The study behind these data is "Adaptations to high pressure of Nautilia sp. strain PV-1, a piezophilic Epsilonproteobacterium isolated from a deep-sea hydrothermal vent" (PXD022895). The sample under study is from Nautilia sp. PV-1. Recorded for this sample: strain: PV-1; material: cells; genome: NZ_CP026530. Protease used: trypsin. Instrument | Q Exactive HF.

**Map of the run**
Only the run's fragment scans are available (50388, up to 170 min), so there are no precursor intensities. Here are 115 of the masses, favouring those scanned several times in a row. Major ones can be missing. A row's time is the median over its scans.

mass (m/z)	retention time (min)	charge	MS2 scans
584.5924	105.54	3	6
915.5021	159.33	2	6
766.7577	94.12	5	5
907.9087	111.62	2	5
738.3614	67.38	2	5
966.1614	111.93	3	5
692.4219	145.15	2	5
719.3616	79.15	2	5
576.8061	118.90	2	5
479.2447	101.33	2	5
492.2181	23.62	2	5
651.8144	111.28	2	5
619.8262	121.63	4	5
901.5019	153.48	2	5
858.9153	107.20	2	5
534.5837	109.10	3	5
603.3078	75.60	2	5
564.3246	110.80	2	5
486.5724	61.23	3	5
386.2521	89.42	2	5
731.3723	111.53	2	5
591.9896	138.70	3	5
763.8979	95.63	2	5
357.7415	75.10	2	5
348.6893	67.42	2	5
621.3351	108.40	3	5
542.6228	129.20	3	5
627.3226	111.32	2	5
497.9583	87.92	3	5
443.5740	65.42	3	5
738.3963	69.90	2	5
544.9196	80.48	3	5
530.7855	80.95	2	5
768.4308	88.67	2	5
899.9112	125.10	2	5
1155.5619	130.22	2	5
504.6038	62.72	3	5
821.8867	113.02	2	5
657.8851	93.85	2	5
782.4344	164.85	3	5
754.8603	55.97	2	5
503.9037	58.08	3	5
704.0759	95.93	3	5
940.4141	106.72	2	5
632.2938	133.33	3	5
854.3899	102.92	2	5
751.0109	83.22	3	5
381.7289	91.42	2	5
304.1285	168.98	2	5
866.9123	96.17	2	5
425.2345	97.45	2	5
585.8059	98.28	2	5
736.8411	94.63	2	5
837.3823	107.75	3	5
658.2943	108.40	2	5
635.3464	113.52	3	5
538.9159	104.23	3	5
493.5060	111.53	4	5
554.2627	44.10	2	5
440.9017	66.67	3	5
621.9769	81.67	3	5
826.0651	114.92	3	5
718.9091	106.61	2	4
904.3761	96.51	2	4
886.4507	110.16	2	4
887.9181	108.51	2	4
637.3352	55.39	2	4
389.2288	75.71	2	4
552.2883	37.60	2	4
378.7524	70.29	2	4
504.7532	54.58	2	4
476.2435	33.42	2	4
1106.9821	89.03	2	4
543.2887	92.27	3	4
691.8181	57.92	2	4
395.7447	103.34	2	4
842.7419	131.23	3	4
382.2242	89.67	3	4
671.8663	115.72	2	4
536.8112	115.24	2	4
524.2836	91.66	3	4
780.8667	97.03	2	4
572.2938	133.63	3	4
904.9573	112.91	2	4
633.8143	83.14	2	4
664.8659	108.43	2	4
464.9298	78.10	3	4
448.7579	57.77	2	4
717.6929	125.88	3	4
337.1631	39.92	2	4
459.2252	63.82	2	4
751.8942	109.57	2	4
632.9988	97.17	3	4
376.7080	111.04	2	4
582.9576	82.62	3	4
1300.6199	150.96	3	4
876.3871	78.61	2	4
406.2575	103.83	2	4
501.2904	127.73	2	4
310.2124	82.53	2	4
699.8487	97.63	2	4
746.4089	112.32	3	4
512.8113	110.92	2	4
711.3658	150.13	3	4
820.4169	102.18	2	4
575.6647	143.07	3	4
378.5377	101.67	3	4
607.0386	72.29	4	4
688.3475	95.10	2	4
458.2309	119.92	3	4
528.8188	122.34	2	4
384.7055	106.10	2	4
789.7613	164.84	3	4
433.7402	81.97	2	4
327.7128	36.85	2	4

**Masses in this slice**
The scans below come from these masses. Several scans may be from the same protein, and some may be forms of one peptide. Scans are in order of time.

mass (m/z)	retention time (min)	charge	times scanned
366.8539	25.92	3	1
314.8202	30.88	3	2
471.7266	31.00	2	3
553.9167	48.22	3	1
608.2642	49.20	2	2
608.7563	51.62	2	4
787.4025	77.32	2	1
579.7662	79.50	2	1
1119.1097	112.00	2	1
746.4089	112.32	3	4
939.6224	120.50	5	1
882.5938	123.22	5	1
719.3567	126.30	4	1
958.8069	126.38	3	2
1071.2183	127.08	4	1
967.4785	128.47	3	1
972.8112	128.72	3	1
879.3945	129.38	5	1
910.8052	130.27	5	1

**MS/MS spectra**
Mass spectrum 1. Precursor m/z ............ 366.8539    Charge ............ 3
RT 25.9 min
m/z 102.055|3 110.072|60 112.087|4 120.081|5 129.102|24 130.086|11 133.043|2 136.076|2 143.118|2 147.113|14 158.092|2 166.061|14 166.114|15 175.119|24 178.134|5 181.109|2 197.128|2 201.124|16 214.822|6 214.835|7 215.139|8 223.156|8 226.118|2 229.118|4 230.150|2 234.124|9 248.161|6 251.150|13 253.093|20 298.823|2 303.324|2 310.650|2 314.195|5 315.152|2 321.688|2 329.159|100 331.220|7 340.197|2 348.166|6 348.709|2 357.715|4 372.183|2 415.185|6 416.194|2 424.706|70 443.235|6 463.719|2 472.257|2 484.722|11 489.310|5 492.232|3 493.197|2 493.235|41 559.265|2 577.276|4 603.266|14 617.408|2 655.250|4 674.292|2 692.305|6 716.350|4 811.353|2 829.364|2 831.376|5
Candidate peptides:
  IHDLC(cam)ERR (prob. 99%)
Ions assigned:
102.055 imm E
110.072 imm H
112.087 imm R-NH3
133.043 imm C(cam)
158.092 y1-NH3
166.114 y2++
175.119 y1
201.124 int. DL-CO
223.156 a2
229.118 int. DL
251.150 b2
253.093 int. HD
310.650 y4++
314.195 y2-NH3
329.159 y7+++
331.220 y2
348.166 b3-H2O
416.194 y6-NH3++
424.706 y6++
443.235 y3-NH3
484.722 y7-NH3++
493.235 y7++
559.265 int. LC(cam)ER
603.266 y4-NH3
716.350 y5-NH3
831.376 y6-NH3

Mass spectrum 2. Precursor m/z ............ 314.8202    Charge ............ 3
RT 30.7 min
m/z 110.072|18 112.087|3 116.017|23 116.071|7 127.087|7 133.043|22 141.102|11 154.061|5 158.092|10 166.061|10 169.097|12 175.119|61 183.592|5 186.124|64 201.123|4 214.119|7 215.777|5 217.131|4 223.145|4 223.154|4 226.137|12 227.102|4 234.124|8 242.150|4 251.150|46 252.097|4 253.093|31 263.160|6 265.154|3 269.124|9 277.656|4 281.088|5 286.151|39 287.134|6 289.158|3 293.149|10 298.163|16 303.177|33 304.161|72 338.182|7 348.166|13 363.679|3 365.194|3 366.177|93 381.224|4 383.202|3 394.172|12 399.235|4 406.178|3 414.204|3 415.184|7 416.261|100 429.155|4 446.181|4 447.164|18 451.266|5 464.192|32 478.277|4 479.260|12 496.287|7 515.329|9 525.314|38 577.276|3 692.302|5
Relative to scan 1, this peptide measures about 156.10 Da lighter. Recurring here: scan 1's b2 and y1. Moved by the same mass, divided by the ion's charge: that scan's y7++ to 415.184 (y6++ here).
Candidate peptides:
  IHDLC(cam)ER (prob. 99%)
Ions assigned:
110.072 imm H
112.087 imm R-NH3
133.043 imm C(cam)
158.092 y1-NH3
175.119 y1
183.592 b3++
223.154 a2
251.150 b2
253.093 int. HD
286.151 y2-H2O
287.134 y2-NH3
304.161 y2
338.182 a3
348.166 b3-H2O
366.177 b3
406.178 y6-H2O++
415.184 y6++
446.181 y3-H2O
447.164 y3-NH3
451.266 a4
464.192 y3
479.260 b4
577.276 y4
692.302 y5

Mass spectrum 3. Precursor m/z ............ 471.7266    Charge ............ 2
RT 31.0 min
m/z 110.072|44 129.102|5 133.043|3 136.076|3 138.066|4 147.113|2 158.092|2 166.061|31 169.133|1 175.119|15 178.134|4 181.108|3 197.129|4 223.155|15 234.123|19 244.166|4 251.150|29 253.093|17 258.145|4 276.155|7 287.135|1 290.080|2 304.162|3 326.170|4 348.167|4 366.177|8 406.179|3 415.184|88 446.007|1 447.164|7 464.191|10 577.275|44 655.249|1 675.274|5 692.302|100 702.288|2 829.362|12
The same neutral mass as scan 2, at another charge and at about the same time. Recurring here: scan 2's b2, b3, y1, y2, y3, y4, y5 and y6++.
Candidate peptides:
  IHDLC(cam)ER (prob. 99%)
Ions assigned:
110.072 imm H
133.043 imm C(cam)
158.092 y1-NH3
175.119 y1
223.155 a2
251.150 b2
253.093 int. HD
287.135 y2-NH3
290.080 int. C(cam)E
304.162 y2
348.167 b3-H2O
366.177 b3
406.179 y6-H2O++
415.184 y6++
447.164 y3-NH3
464.191 y3
577.275 y4
675.274 y5-NH3
692.302 y5
829.362 y6

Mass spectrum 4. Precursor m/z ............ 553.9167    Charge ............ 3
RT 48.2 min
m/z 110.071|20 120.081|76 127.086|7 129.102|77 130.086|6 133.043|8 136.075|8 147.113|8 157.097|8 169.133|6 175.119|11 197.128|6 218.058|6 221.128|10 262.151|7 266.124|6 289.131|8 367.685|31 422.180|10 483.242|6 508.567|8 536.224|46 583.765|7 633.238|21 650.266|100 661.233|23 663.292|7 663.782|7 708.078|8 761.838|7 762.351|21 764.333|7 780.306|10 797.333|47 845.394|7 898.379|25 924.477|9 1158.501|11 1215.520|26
Candidate peptides:
  VGC(cam)KGPYTFNNC(cam)SR (prob. 99%)
Ions assigned:
120.081 imm F
129.102 a2
133.043 imm C(cam)
136.075 imm Y
157.097 b2
175.119 y1
218.058 int. GC(cam)
262.151 y2
289.131 a3
422.180 y3
536.224 y4
633.238 y5-NH3
650.266 y5
762.351 b7
780.306 y6-NH3
797.333 y6
845.394 b8-H2O
898.379 y7
1158.501 y9
1215.520 y10

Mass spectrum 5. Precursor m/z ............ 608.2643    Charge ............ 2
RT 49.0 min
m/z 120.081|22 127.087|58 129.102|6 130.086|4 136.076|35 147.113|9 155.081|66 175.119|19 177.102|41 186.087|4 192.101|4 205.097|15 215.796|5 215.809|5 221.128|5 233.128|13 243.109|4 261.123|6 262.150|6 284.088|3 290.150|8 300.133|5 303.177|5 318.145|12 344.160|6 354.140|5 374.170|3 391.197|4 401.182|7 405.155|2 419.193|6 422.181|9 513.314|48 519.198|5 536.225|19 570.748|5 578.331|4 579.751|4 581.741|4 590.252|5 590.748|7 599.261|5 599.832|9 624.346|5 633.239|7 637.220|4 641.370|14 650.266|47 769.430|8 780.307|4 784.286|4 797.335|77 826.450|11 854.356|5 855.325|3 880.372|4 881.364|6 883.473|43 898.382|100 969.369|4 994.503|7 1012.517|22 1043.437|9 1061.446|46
Relative to scan 4, this peptide measures about 444.21 Da lighter. Shared peaks include that scan's y1, y2, y3, y4, y5, y6 and y7. Shifted by that mass: that scan's b7 to 318.145 (b3 here).
Candidate peptides:
  GPYTFNNC(cam)SR (prob. 99%)
Ions assigned:
120.081 imm F
127.087 a2
136.076 imm Y
155.081 b2
175.119 y1
233.128 int. PY-CO
261.123 int. PY
262.150 y2
290.150 a3
300.133 b3-H2O
318.145 b3
391.197 a4
401.182 b4-H2O
405.155 y3-NH3
419.193 b4
422.181 y3
519.198 y4-NH3
536.225 y4
570.748 y9-H2O++
579.751 y9++
599.261 parent-H2O++
633.239 y5-NH3
650.266 y5
780.307 y6-NH3
797.335 y6
880.372 y7-H2O
881.364 y7-NH3
898.382 y7
1043.437 y8-H2O
1061.446 y8
Likely co-fragmented peptide: GFEGGQQPLQR, charge 2, m/z 608.81; its peaks: b2 205.097, y2 303.177, y4 513.314, y5 641.370, y6 769.430, y7 826.450, y8 883.473, y9 1012.517

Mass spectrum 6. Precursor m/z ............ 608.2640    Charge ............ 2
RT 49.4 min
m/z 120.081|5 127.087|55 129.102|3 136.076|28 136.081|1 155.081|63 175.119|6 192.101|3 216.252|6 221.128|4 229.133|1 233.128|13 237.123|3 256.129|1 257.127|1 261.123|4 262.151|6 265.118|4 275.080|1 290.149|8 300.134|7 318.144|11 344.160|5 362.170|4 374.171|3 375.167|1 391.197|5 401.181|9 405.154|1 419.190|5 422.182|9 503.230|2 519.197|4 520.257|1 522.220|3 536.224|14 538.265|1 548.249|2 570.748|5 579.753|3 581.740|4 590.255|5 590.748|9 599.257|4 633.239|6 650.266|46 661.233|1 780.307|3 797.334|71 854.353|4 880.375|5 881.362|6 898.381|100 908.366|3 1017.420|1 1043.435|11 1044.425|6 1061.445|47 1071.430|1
Same precursor as scan 5 and at about the same time. The peaks in common include that scan's y2, y3, y4, y5, y6, y7, y8 and y9++.
Candidate peptides:
  GPYTFNNC(cam)SR (prob. 99%)
Ions assigned:
120.081 imm F
127.087 a2
136.076 imm Y
155.081 b2
175.119 y1
233.128 int. PY-CO
237.123 int. YT-CO
261.123 int. PY
262.151 y2
265.118 int. YT
275.080 int. NC(cam)
290.149 a3
300.134 b3-H2O
318.144 b3
344.160 int. PYT-H2O
362.170 int. PYT
391.197 a4
401.181 b4-H2O
405.154 y3-NH3
419.190 b4
422.182 y3
519.197 y4-NH3
522.220 y8-H2O++
536.224 y4
548.249 b5-H2O
570.748 y9-H2O++
579.753 y9++
599.257 parent-H2O++
633.239 y5-NH3
650.266 y5
780.307 y6-NH3
797.334 y6
880.375 y7-H2O
881.362 y7-NH3
898.381 y7
1043.435 y8-H2O
1044.425 y8-NH3
1061.445 y8

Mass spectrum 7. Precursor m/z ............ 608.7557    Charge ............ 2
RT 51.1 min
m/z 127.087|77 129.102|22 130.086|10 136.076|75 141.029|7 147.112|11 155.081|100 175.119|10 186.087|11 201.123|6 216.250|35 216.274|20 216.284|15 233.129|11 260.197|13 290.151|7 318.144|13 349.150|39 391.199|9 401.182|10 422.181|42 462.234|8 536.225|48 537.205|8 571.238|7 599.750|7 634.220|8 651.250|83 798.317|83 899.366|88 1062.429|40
Against scan 5, the neutral mass is about 0.98 Da heavier. Shared peaks include that scan's b2, b3, y1 and y3. Shifted by that mass: scan 5's y4 to 537.205, y5 to 651.250, y6 to 798.317, y7 to 899.366, y8 to 1062.429.
Candidate peptides:
  GPYTFNN(deam)C(cam)SR (prob. 55%)
  GPYTFN(deam)NC(cam)SR (prob. 45%)
Ions assigned (first sequence):
127.087 a2
136.076 imm Y
155.081 b2
175.119 y1
290.151 a3
318.144 b3
401.182 b4-H2O
422.181 y3
537.205 y4
571.238 y9-H2O++
599.750 parent-H2O++
634.220 y5-NH3
651.250 y5
798.317 y6
899.366 y7
1062.429 y8

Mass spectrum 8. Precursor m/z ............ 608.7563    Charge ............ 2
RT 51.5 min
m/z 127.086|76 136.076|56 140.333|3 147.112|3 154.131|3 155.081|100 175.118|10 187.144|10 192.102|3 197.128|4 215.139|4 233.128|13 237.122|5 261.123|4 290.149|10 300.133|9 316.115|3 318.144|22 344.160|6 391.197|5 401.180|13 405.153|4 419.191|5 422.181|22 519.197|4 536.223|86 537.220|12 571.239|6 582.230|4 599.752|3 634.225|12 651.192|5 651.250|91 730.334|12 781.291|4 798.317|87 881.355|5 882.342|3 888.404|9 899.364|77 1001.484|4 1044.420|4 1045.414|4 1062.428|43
Against scan 5, the neutral mass is about 0.98 Da heavier. The peaks in common include scan 5's b2, b3, b4, y1, y3 and y4. Shifted by that mass: scan 5's y5 to 651.250, y6 to 798.317, y7 to 899.364, y8 to 1062.428.
Candidate peptides:
  GPYTFN(deam)NC(cam)SR (prob. 98%)
Ions assigned:
127.086 a2
136.076 imm Y
155.081 b2
175.118 y1
233.128 int. PY-CO
261.123 int. PY
290.149 a3
300.133 b3-H2O
318.144 b3
391.197 a4
401.180 b4-H2O
405.153 y3-NH3
419.191 b4
422.181 y3
519.197 y4-NH3
536.223 y4
571.239 y9-H2O++
599.752 parent-H2O++
634.225 y5-NH3
651.250 y5
781.291 y6-NH3
798.317 y6
881.355 y7-H2O
882.342 y7-NH3
899.364 y7
1044.420 y8-H2O
1045.414 y8-H2O isotope
1062.428 y8

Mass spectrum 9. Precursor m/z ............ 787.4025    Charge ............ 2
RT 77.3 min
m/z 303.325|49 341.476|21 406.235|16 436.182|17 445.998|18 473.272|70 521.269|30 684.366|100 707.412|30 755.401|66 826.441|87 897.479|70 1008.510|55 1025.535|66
Candidate peptides:
  SSFGGIQAAAPNPTGAK (prob. 90%)
Ions assigned:
436.182 b5
473.272 y5
684.366 y7
755.401 y8
826.441 y9
897.479 y10
1008.510 y11-NH3
1025.535 y11

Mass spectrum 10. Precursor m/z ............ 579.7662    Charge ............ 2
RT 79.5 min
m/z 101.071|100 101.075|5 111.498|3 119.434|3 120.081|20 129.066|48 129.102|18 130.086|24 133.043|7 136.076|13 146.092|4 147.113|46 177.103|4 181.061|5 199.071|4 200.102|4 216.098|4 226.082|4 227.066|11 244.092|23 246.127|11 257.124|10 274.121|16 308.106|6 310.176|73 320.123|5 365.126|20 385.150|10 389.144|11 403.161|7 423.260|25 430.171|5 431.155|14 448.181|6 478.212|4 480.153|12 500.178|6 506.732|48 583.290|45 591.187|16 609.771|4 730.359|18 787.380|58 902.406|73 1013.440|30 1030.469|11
Candidate peptides:
  GAENGFC(cam)LYK (prob. 99%)
Ions assigned:
101.071 a2
120.081 imm F
129.066 b2
129.102 y1-H2O
130.086 y1-NH3
133.043 imm C(cam)
136.076 imm Y
147.113 y1
216.098 int. EN-CO
226.082 int. EN-H2O
244.092 int. EN
246.127 int. C(cam)L-CO
274.121 int. C(cam)L
308.106 int. FC(cam)
310.176 y2
365.126 int. GFC(cam)
423.260 y3
448.181 int. ENGF
478.212 int. GFC(cam)L
506.732 y8-H2O++
583.290 y4
730.359 y5
787.380 y6
1013.440 y8-NH3
1030.469 y8

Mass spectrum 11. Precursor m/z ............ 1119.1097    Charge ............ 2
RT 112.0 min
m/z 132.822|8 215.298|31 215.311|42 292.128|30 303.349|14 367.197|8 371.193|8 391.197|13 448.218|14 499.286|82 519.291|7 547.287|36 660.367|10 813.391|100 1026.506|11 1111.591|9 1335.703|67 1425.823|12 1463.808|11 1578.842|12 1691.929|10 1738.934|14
Candidate peptides:
  GVYQVINKPVINVPGC(cam)PPSAK (prob. 90%)
Ions assigned:
292.128 int. YQ
391.197 int. VYQ
448.218 b4
499.286 y5
519.291 a5
547.287 b5
660.367 b6
813.391 y8
1026.506 y10
1335.703 y13
1463.808 y14
1738.934 b16

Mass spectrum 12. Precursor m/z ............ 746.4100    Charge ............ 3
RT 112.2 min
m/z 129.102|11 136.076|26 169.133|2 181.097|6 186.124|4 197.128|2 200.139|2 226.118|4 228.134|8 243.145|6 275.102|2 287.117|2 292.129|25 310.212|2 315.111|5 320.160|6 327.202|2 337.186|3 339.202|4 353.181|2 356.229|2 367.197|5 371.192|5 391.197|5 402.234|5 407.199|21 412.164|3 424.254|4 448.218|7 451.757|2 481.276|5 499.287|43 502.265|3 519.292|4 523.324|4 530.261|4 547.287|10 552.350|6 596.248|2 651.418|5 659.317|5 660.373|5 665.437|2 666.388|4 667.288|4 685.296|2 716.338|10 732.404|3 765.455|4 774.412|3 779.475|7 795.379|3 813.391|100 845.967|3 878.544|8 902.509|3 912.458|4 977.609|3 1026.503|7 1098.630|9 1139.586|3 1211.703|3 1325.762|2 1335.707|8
The same neutral mass as scan 11, at another charge and at about the same time. The peaks in common include that scan's b4, b5, b6, y5, y8, y10 and y13.
Candidate peptides:
  GVYQVINKPVINVPGC(cam)PPSAK (prob. 99%)
Ions assigned:
129.102 a2
136.076 imm Y
169.133 int. PV-CO
197.128 int. PV
200.139 y2-H2O
228.134 int. QV
243.145 int. NK
292.129 int. YQ
310.212 int. PVI
315.111 int. PGC(cam)
320.160 b3
327.202 int. VIN
353.181 int. PPSA
356.229 int. INK
391.197 int. VYQ
402.234 y4
407.199 y8++
412.164 int. PGC(cam)P
424.254 int. PVIN
448.218 b4
451.757 b8++
481.276 y5-H2O
499.287 y5
519.292 a5
523.324 int. PVINV
530.261 b5-NH3
547.287 b5
596.248 int. PGC(cam)PPS
659.317 y6
660.373 b6
716.338 y7
732.404 y14++
774.412 b7
795.379 y8-H2O
813.391 y8
845.967 y16++
902.509 b8
912.458 y9
1026.503 y10
1098.630 b10
1139.586 y11
1211.703 b11
1325.762 b12
1335.707 y13

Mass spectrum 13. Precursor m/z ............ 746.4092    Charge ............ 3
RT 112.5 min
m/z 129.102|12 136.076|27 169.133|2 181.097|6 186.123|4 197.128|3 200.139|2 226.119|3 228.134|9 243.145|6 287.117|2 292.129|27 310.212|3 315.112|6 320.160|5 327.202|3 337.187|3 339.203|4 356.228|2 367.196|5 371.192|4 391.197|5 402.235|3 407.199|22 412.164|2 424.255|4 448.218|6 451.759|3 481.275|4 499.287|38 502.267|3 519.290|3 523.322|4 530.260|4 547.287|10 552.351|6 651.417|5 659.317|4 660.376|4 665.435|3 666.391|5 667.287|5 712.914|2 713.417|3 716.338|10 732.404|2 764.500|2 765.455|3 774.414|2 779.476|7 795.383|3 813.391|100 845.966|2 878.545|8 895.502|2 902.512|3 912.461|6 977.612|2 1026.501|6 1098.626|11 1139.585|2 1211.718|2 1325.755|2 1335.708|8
Same neutral mass as scan 11, at another charge and at about the same time. Shared peaks include that scan's b4, b5, b6, y5, y8, y10 and y13.
Candidate peptides:
  GVYQVINKPVINVPGC(cam)PPSAK (prob. 99%)
Ions assigned:
129.102 a2
136.076 imm Y
169.133 int. PV-CO
197.128 int. PV
200.139 y2-H2O
228.134 int. QV
243.145 int. NK
292.129 int. YQ
310.212 int. PVI
315.112 int. PGC(cam)
320.160 b3
327.202 int. VIN
356.228 int. INK
391.197 int. VYQ
402.235 y4
407.199 y8++
412.164 int. PGC(cam)P
424.255 int. PVIN
448.218 b4
451.759 b8++
481.275 y5-H2O
499.287 y5
519.290 a5
523.322 int. PVINV
530.260 b5-NH3
547.287 b5
659.317 y6
660.376 b6
712.914 b13++
713.417 b13++ isotope
716.338 y7
732.404 y14++
774.414 b7
795.383 y8-H2O
813.391 y8
845.966 y16++
895.502 y17++
902.512 b8
912.461 y9
1026.501 y10
1098.626 b10
1139.585 y11
1211.718 b11
1325.755 b12
1335.708 y13

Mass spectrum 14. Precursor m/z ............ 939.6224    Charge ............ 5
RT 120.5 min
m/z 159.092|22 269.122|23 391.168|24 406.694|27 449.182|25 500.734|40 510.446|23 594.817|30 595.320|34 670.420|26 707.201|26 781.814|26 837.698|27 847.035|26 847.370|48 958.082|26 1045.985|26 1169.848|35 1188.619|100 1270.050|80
Candidate peptides:
  ERFNQHTSWPVQAGHGC(cam)IGC(cam)SEPDFWDSM(ox)APYEEPLANKK with an M+2 precursor (prob. 60%)
Ions assigned:
159.092 imm W
269.122 b2-NH3
406.694 b6++
449.182 int. DFW
500.734 b8++
594.817 y10++
595.320 y10++ isotope
670.420 y6
847.035 b22+++
847.370 b22+++ isotope
1188.619 y10
1270.050 b22++

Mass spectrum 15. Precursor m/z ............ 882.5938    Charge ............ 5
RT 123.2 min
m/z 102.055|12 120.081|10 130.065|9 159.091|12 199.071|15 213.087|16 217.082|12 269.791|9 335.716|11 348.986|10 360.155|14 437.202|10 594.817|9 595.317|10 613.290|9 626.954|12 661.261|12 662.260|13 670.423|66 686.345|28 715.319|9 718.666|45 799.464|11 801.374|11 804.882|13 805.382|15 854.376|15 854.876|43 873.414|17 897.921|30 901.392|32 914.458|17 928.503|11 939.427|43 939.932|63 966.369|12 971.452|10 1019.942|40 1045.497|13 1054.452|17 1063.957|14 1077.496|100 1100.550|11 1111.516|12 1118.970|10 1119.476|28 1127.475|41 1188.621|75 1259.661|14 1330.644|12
Candidate peptides:
  FNQHTSWPVQAGHGC(cam)IGC(cam)SEPDFWDSM(ox)APYEEPLANKK with an M+2 precursor (prob. 90%)
Ions assigned:
102.055 imm E
120.081 imm F
159.091 imm W
199.071 int. SE-H2O
213.087 int. PD
217.082 int. SE
335.716 y6++
360.155 int. PDF
594.817 y10++
595.317 y10++ isotope
613.290 b10++
661.261 int. PDFWD
662.260 int. PDFWD isotope
670.423 y6
715.319 b6
718.666 y18+++
799.464 y7
804.882 y14++
805.382 y14++ isotope
854.376 b15++
854.876 b15++ isotope
897.921 y15++
901.392 b7
928.503 y8
939.427 b17++
939.932 b17++ isotope
971.452 y16++
1045.497 y18-CH4SO++
1054.452 b19-NH3++
1077.496 y18++
1118.970 b20-NH3++
1119.476 b20-NH3++ isotope
1127.475 b20++
1188.621 y10
1259.661 y11

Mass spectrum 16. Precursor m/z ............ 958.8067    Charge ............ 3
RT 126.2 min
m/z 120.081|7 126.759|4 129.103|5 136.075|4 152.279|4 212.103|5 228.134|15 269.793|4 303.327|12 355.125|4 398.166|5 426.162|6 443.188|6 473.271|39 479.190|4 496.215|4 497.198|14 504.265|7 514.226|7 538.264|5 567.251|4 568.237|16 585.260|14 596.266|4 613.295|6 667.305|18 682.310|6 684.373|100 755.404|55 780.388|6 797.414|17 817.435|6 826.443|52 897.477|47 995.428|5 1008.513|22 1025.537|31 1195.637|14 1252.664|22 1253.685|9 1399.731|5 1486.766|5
Against scan 9, this peptide measures about 1300.61 Da heavier. The peaks in common include that scan's y5, y7, y8, y9, y10 and y11.
Candidate peptides:
  AANDAAAVISVGTC(cam)SSFGGIQAAAPNPTGAK (prob. 90%)
Ions assigned:
120.081 imm F
129.103 y1-H2O
212.103 int. PN
228.134 y5-H2O++
355.125 b4-NH3
426.162 b5-NH3
443.188 b5
473.271 y5
496.215 b6-H2O
497.198 b6-NH3
504.265 y11-H2O++
514.226 b6
538.264 int. PNPTGA
567.251 b7-H2O
568.237 b7-NH3
585.260 b7
667.305 b8-NH3
684.373 y7
755.404 y8
780.388 b9-NH3
797.414 b9
826.443 y9
897.477 y10
1008.513 y11-NH3
1025.537 y11
1195.637 y13
1252.664 y14
1399.731 y15
1486.766 y16

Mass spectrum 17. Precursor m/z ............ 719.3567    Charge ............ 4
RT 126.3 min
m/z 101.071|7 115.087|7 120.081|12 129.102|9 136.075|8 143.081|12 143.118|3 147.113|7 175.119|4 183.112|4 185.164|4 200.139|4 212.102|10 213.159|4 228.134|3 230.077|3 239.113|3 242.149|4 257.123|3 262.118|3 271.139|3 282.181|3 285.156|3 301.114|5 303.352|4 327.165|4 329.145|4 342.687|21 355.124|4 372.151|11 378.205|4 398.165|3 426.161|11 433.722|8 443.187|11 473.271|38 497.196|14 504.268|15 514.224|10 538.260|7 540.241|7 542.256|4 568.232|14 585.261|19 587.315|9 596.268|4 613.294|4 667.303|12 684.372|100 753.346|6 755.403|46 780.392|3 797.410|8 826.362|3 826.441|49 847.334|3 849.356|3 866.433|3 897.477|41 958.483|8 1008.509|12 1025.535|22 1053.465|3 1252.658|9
Same neutral mass as scan 16, in a different charge state and at about the same time. Recurring here: that scan's b9, y5, y7, y8, y9, y10, y11 and y14.
Candidate peptides:
  AANDAAAVISVGTC(cam)SSFGGIQAAAPNPTGAK (prob. 99%)
Ions assigned:
101.071 imm Q
115.087 a2
120.081 imm F
129.102 y1-H2O
143.081 b2
147.113 y1
185.164 int. VI-CO
200.139 y2-H2O
212.102 int. PN
213.159 int. VI
228.134 y5-H2O++
230.077 int. ND
239.113 b3-H2O
242.149 int. IQ
257.123 b3
262.118 int. FGG
271.139 int. QAA
285.156 y6-H2O++
301.114 int. AND
327.165 int. PTGA
329.145 int. DAAA
342.687 y7++
355.124 b4-NH3
372.151 b4
378.205 y8++
426.161 b5-NH3
443.187 b5
473.271 y5
497.196 b6-NH3
504.268 y11-H2O++
514.224 b6
538.260 int. PNPTGA
568.232 b7-NH3
585.261 b7
587.315 y6
667.303 b8-NH3
684.372 y7
755.403 y8
780.392 b9-NH3
797.410 b9
826.441 y9
866.433 b10-H2O
897.477 y10
1008.509 y11-NH3
1025.535 y11
1252.658 y14

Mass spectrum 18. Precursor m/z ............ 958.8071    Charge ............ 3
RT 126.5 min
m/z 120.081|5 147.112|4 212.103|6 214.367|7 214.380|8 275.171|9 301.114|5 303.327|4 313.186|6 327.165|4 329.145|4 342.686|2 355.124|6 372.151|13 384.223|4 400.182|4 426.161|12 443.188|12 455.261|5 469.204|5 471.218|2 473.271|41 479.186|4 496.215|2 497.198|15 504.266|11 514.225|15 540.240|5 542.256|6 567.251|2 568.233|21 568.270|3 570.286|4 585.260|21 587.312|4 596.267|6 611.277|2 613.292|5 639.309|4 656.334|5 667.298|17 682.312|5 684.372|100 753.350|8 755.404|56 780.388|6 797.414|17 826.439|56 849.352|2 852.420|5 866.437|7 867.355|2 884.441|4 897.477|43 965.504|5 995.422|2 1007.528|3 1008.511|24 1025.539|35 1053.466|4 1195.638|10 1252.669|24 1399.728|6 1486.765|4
Same precursor as scan 16 and at about the same time. Shared peaks include that scan's y8, y9, y10, y11, y13, y14, y15 and y16.
Candidate peptides:
  AANDAAAVISVGTC(cam)SSFGGIQAAAPNPTGAK (prob. 99%)
Ions assigned:
120.081 imm F
147.112 y1
212.103 int. PN
275.171 y3
301.114 int. AND
313.186 int. IQA
327.165 int. PTGA
329.145 int. DAAA
342.686 y7++
355.124 b4-NH3
372.151 b4
384.223 int. IQAA
426.161 b5-NH3
443.188 b5
455.261 y5-H2O
473.271 y5
496.215 b6-H2O
497.198 b6-NH3
504.266 y11-H2O++
514.225 b6
567.251 b7-H2O
568.233 b7-NH3
570.286 y6-NH3
585.260 b7
587.312 y6
667.298 b8-NH3
684.372 y7
755.404 y8
780.388 b9-NH3
797.414 b9
826.439 y9
866.437 b10-H2O
884.441 b10
897.477 y10
965.504 b11-H2O
1007.528 y11-H2O
1008.511 y11-NH3
1025.539 y11
1195.638 y13
1252.669 y14
1399.728 y15
1486.765 y16

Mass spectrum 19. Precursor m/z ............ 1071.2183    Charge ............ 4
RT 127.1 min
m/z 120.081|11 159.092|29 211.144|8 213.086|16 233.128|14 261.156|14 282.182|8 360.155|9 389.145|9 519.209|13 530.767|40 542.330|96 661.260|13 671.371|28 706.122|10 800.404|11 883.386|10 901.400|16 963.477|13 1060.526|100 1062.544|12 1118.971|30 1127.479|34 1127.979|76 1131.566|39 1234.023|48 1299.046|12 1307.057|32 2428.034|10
Candidate peptides:
  FNQHTSWPVQAGHGC(cam)IGC(cam)SEPDFWDSM(ox)APYEEPLANK with an M+3 precursor (prob. 85%)
Ions assigned:
120.081 imm F
159.092 imm W
211.144 int. PL
213.086 int. PD
261.156 y2
282.182 int. PLA
360.155 int. PDF
389.145 int. WDS
519.209 int. PYEE
530.767 y9++
542.330 y5
661.260 int. PDFWD
671.371 y6
800.404 y7
883.386 b7-H2O
901.400 b7
963.477 y8
1060.526 y9
1118.971 b20-NH3++
1127.479 b20++
1127.979 b20++ isotope
1131.566 y10
1307.057 b23++

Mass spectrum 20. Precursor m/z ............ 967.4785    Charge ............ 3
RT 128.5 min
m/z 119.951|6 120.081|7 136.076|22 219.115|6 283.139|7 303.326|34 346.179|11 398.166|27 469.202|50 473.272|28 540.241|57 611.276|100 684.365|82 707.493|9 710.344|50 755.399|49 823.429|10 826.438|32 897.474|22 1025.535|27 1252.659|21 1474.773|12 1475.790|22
Candidate peptides:
  (+26)-AANDAAAVISVGTC(cam)SSFGGIQAAAPNPTGAK (prob. 40%)
Ions assigned:
120.081 imm F
283.139 b3
398.166 b4
469.202 b5
473.272 y5
540.241 b6
611.276 b7
684.365 y7
710.344 b8
755.399 y8
823.429 b9
826.438 y9
897.474 y10
1025.535 y11
1252.659 y14

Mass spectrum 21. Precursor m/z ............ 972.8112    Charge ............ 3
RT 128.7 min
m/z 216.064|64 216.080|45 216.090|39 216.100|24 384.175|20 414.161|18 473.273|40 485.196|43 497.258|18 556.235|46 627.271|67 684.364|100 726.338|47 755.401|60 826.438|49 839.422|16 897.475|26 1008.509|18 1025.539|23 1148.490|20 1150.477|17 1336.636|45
Candidate peptides:
  (ac)-AANDAAAVISVGTC(cam)SSFGGIQAAAPNPTGAK (prob. 40%)
Ions assigned:
414.161 b4
473.273 y5
485.196 b5
556.235 b6
627.271 b7
684.364 y7
726.338 b8
755.401 y8
826.438 y9
839.422 b9
897.475 y10

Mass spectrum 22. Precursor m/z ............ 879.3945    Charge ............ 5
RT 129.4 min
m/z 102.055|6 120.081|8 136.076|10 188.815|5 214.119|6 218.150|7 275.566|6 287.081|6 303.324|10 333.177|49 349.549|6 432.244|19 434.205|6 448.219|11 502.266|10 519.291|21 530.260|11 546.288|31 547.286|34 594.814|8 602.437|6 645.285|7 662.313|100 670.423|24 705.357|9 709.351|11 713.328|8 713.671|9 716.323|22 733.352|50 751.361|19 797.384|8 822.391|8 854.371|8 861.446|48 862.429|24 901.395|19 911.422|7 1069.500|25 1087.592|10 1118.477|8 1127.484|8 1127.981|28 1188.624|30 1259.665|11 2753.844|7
Candidate peptides:
  FNQHTSWPVQAGHGC(cam)IGC(cam)SEPDFWDSMAPYEEPLANKK with an M+2 precursor (prob. 60%)
Ions assigned:
102.055 imm E
120.081 imm F
136.076 imm Y
546.288 y9++
594.814 y10++
670.423 y6
713.328 y18+++
854.371 b15++
901.395 b7
1069.500 y18++
1118.477 b20-H2O++
1127.484 b20++
1127.981 b20++ isotope
1188.624 y10
1259.665 y11

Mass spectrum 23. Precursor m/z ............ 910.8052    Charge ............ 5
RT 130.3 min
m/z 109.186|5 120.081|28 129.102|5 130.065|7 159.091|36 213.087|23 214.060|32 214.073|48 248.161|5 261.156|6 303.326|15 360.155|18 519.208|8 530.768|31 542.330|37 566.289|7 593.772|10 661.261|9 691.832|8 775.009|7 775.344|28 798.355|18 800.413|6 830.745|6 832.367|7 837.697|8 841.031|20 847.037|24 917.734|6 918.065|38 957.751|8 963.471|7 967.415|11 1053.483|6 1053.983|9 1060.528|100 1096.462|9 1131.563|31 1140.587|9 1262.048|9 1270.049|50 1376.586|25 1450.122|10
Candidate peptides:
  ERFNQHTSWPVQAGHGC(cam)IGC(cam)SEPDFWDSMAPYEEPLANK with an M+2 precursor (prob. 90%)
Ions assigned:
120.081 imm F
129.102 y1-H2O
159.091 imm W
213.087 int. PD
261.156 y2
360.155 int. PDF
519.208 int. PYEE
530.768 y9++
542.330 y5
566.289 y10++
593.772 b9++
661.261 int. PDFWD
691.832 b11++
775.009 b20+++
775.344 b20+++ isotope
800.413 y7
847.037 b22+++
917.734 b24+++
918.065 b24+++ isotope
963.471 y8
1053.483 b18++
1053.983 b18++ isotope
1060.528 y9
1131.563 y10
1270.049 b22++

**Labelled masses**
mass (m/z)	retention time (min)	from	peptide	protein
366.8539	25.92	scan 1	IHDLC(cam)ERR	Quinone-reactive Ni/Fe-hydrogenase small chain (B9L8N2)
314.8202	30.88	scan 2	IHDLC(cam)ER	Quinone-reactive Ni/Fe-hydrogenase small chain (B9L8N2)
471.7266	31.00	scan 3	IHDLC(cam)ER	Quinone-reactive Ni/Fe-hydrogenase small chain (B9L8N2)
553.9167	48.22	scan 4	VGC(cam)KGPYTFNNC(cam)SR	Quinone-reactive Ni/Fe-hydrogenase small chain (B9L8N2)
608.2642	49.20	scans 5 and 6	GPYTFNNC(cam)SR	Quinone-reactive Ni/Fe-hydrogenase small chain (B9L8N2)
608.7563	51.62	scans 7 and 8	GPYTFN(deam)NC(cam)SR	Quinone-reactive Ni/Fe-hydrogenase small chain (B9L8N2)
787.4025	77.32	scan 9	SSFGGIQAAAPNPTGAK	Quinone-reactive Ni/Fe-hydrogenase small chain (B9L8N2)
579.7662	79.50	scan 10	GAENGFC(cam)LYK	Quinone-reactive Ni/Fe-hydrogenase small chain (B9L8N2)
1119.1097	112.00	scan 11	GVYQVINKPVINVPGC(cam)PPSAK	Quinone-reactive Ni/Fe-hydrogenase small chain (B9L8N2)
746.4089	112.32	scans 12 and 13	GVYQVINKPVINVPGC(cam)PPSAK	Quinone-reactive Ni/Fe-hydrogenase small chain (B9L8N2)
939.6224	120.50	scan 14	ERFNQHTSWPVQAGHGC(cam)IGC(cam)SEPDFWDSM(ox)APYEEPLANKK with an M+2 precursor (uncertain)	Quinone-reactive Ni/Fe-hydrogenase small chain (B9L8N2), if the peptide is right
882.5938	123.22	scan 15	FNQHTSWPVQAGHGC(cam)IGC(cam)SEPDFWDSM(ox)APYEEPLANKK with an M+2 precursor	Quinone-reactive Ni/Fe-hydrogenase small chain (B9L8N2)
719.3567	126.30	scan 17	AANDAAAVISVGTC(cam)SSFGGIQAAAPNPTGAK	Quinone-reactive Ni/Fe-hydrogenase small chain (B9L8N2)
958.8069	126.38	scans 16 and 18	AANDAAAVISVGTC(cam)SSFGGIQAAAPNPTGAK	Quinone-reactive Ni/Fe-hydrogenase small chain (B9L8N2)
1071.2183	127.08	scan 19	FNQHTSWPVQAGHGC(cam)IGC(cam)SEPDFWDSM(ox)APYEEPLANK with an M+3 precursor	Quinone-reactive Ni/Fe-hydrogenase small chain (B9L8N2)
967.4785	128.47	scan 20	(+26)-AANDAAAVISVGTC(cam)SSFGGIQAAAPNPTGAK (only a guess)	Quinone-reactive Ni/Fe-hydrogenase small chain (B9L8N2), if the peptide is right
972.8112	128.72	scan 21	(ac)-AANDAAAVISVGTC(cam)SSFGGIQAAAPNPTGAK (only a guess)	Quinone-reactive Ni/Fe-hydrogenase small chain (B9L8N2), if the peptide is right
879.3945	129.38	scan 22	FNQHTSWPVQAGHGC(cam)IGC(cam)SEPDFWDSMAPYEEPLANKK with an M+2 precursor (uncertain)	Quinone-reactive Ni/Fe-hydrogenase small chain (B9L8N2), if the peptide is right
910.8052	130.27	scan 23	ERFNQHTSWPVQAGHGC(cam)IGC(cam)SEPDFWDSMAPYEEPLANK with an M+2 precursor	Quinone-reactive Ni/Fe-hydrogenase small chain (B9L8N2)

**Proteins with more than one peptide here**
- Scans 1, 2, 3, 4, 5, 6, 7, 8, 9, 10, 11, 12, 13, 15, 16, 17, 18, 19 and 23: 11 peptides of Quinone-reactive Ni/Fe-hydrogenase small chain (NAMH_0574, B9L8N2, Nautilia profundicola). These scans cover residues 169-220, 252-259 and 275-338 of its 377 residues. Scans 14, 20, 21 and 22 may belong here too.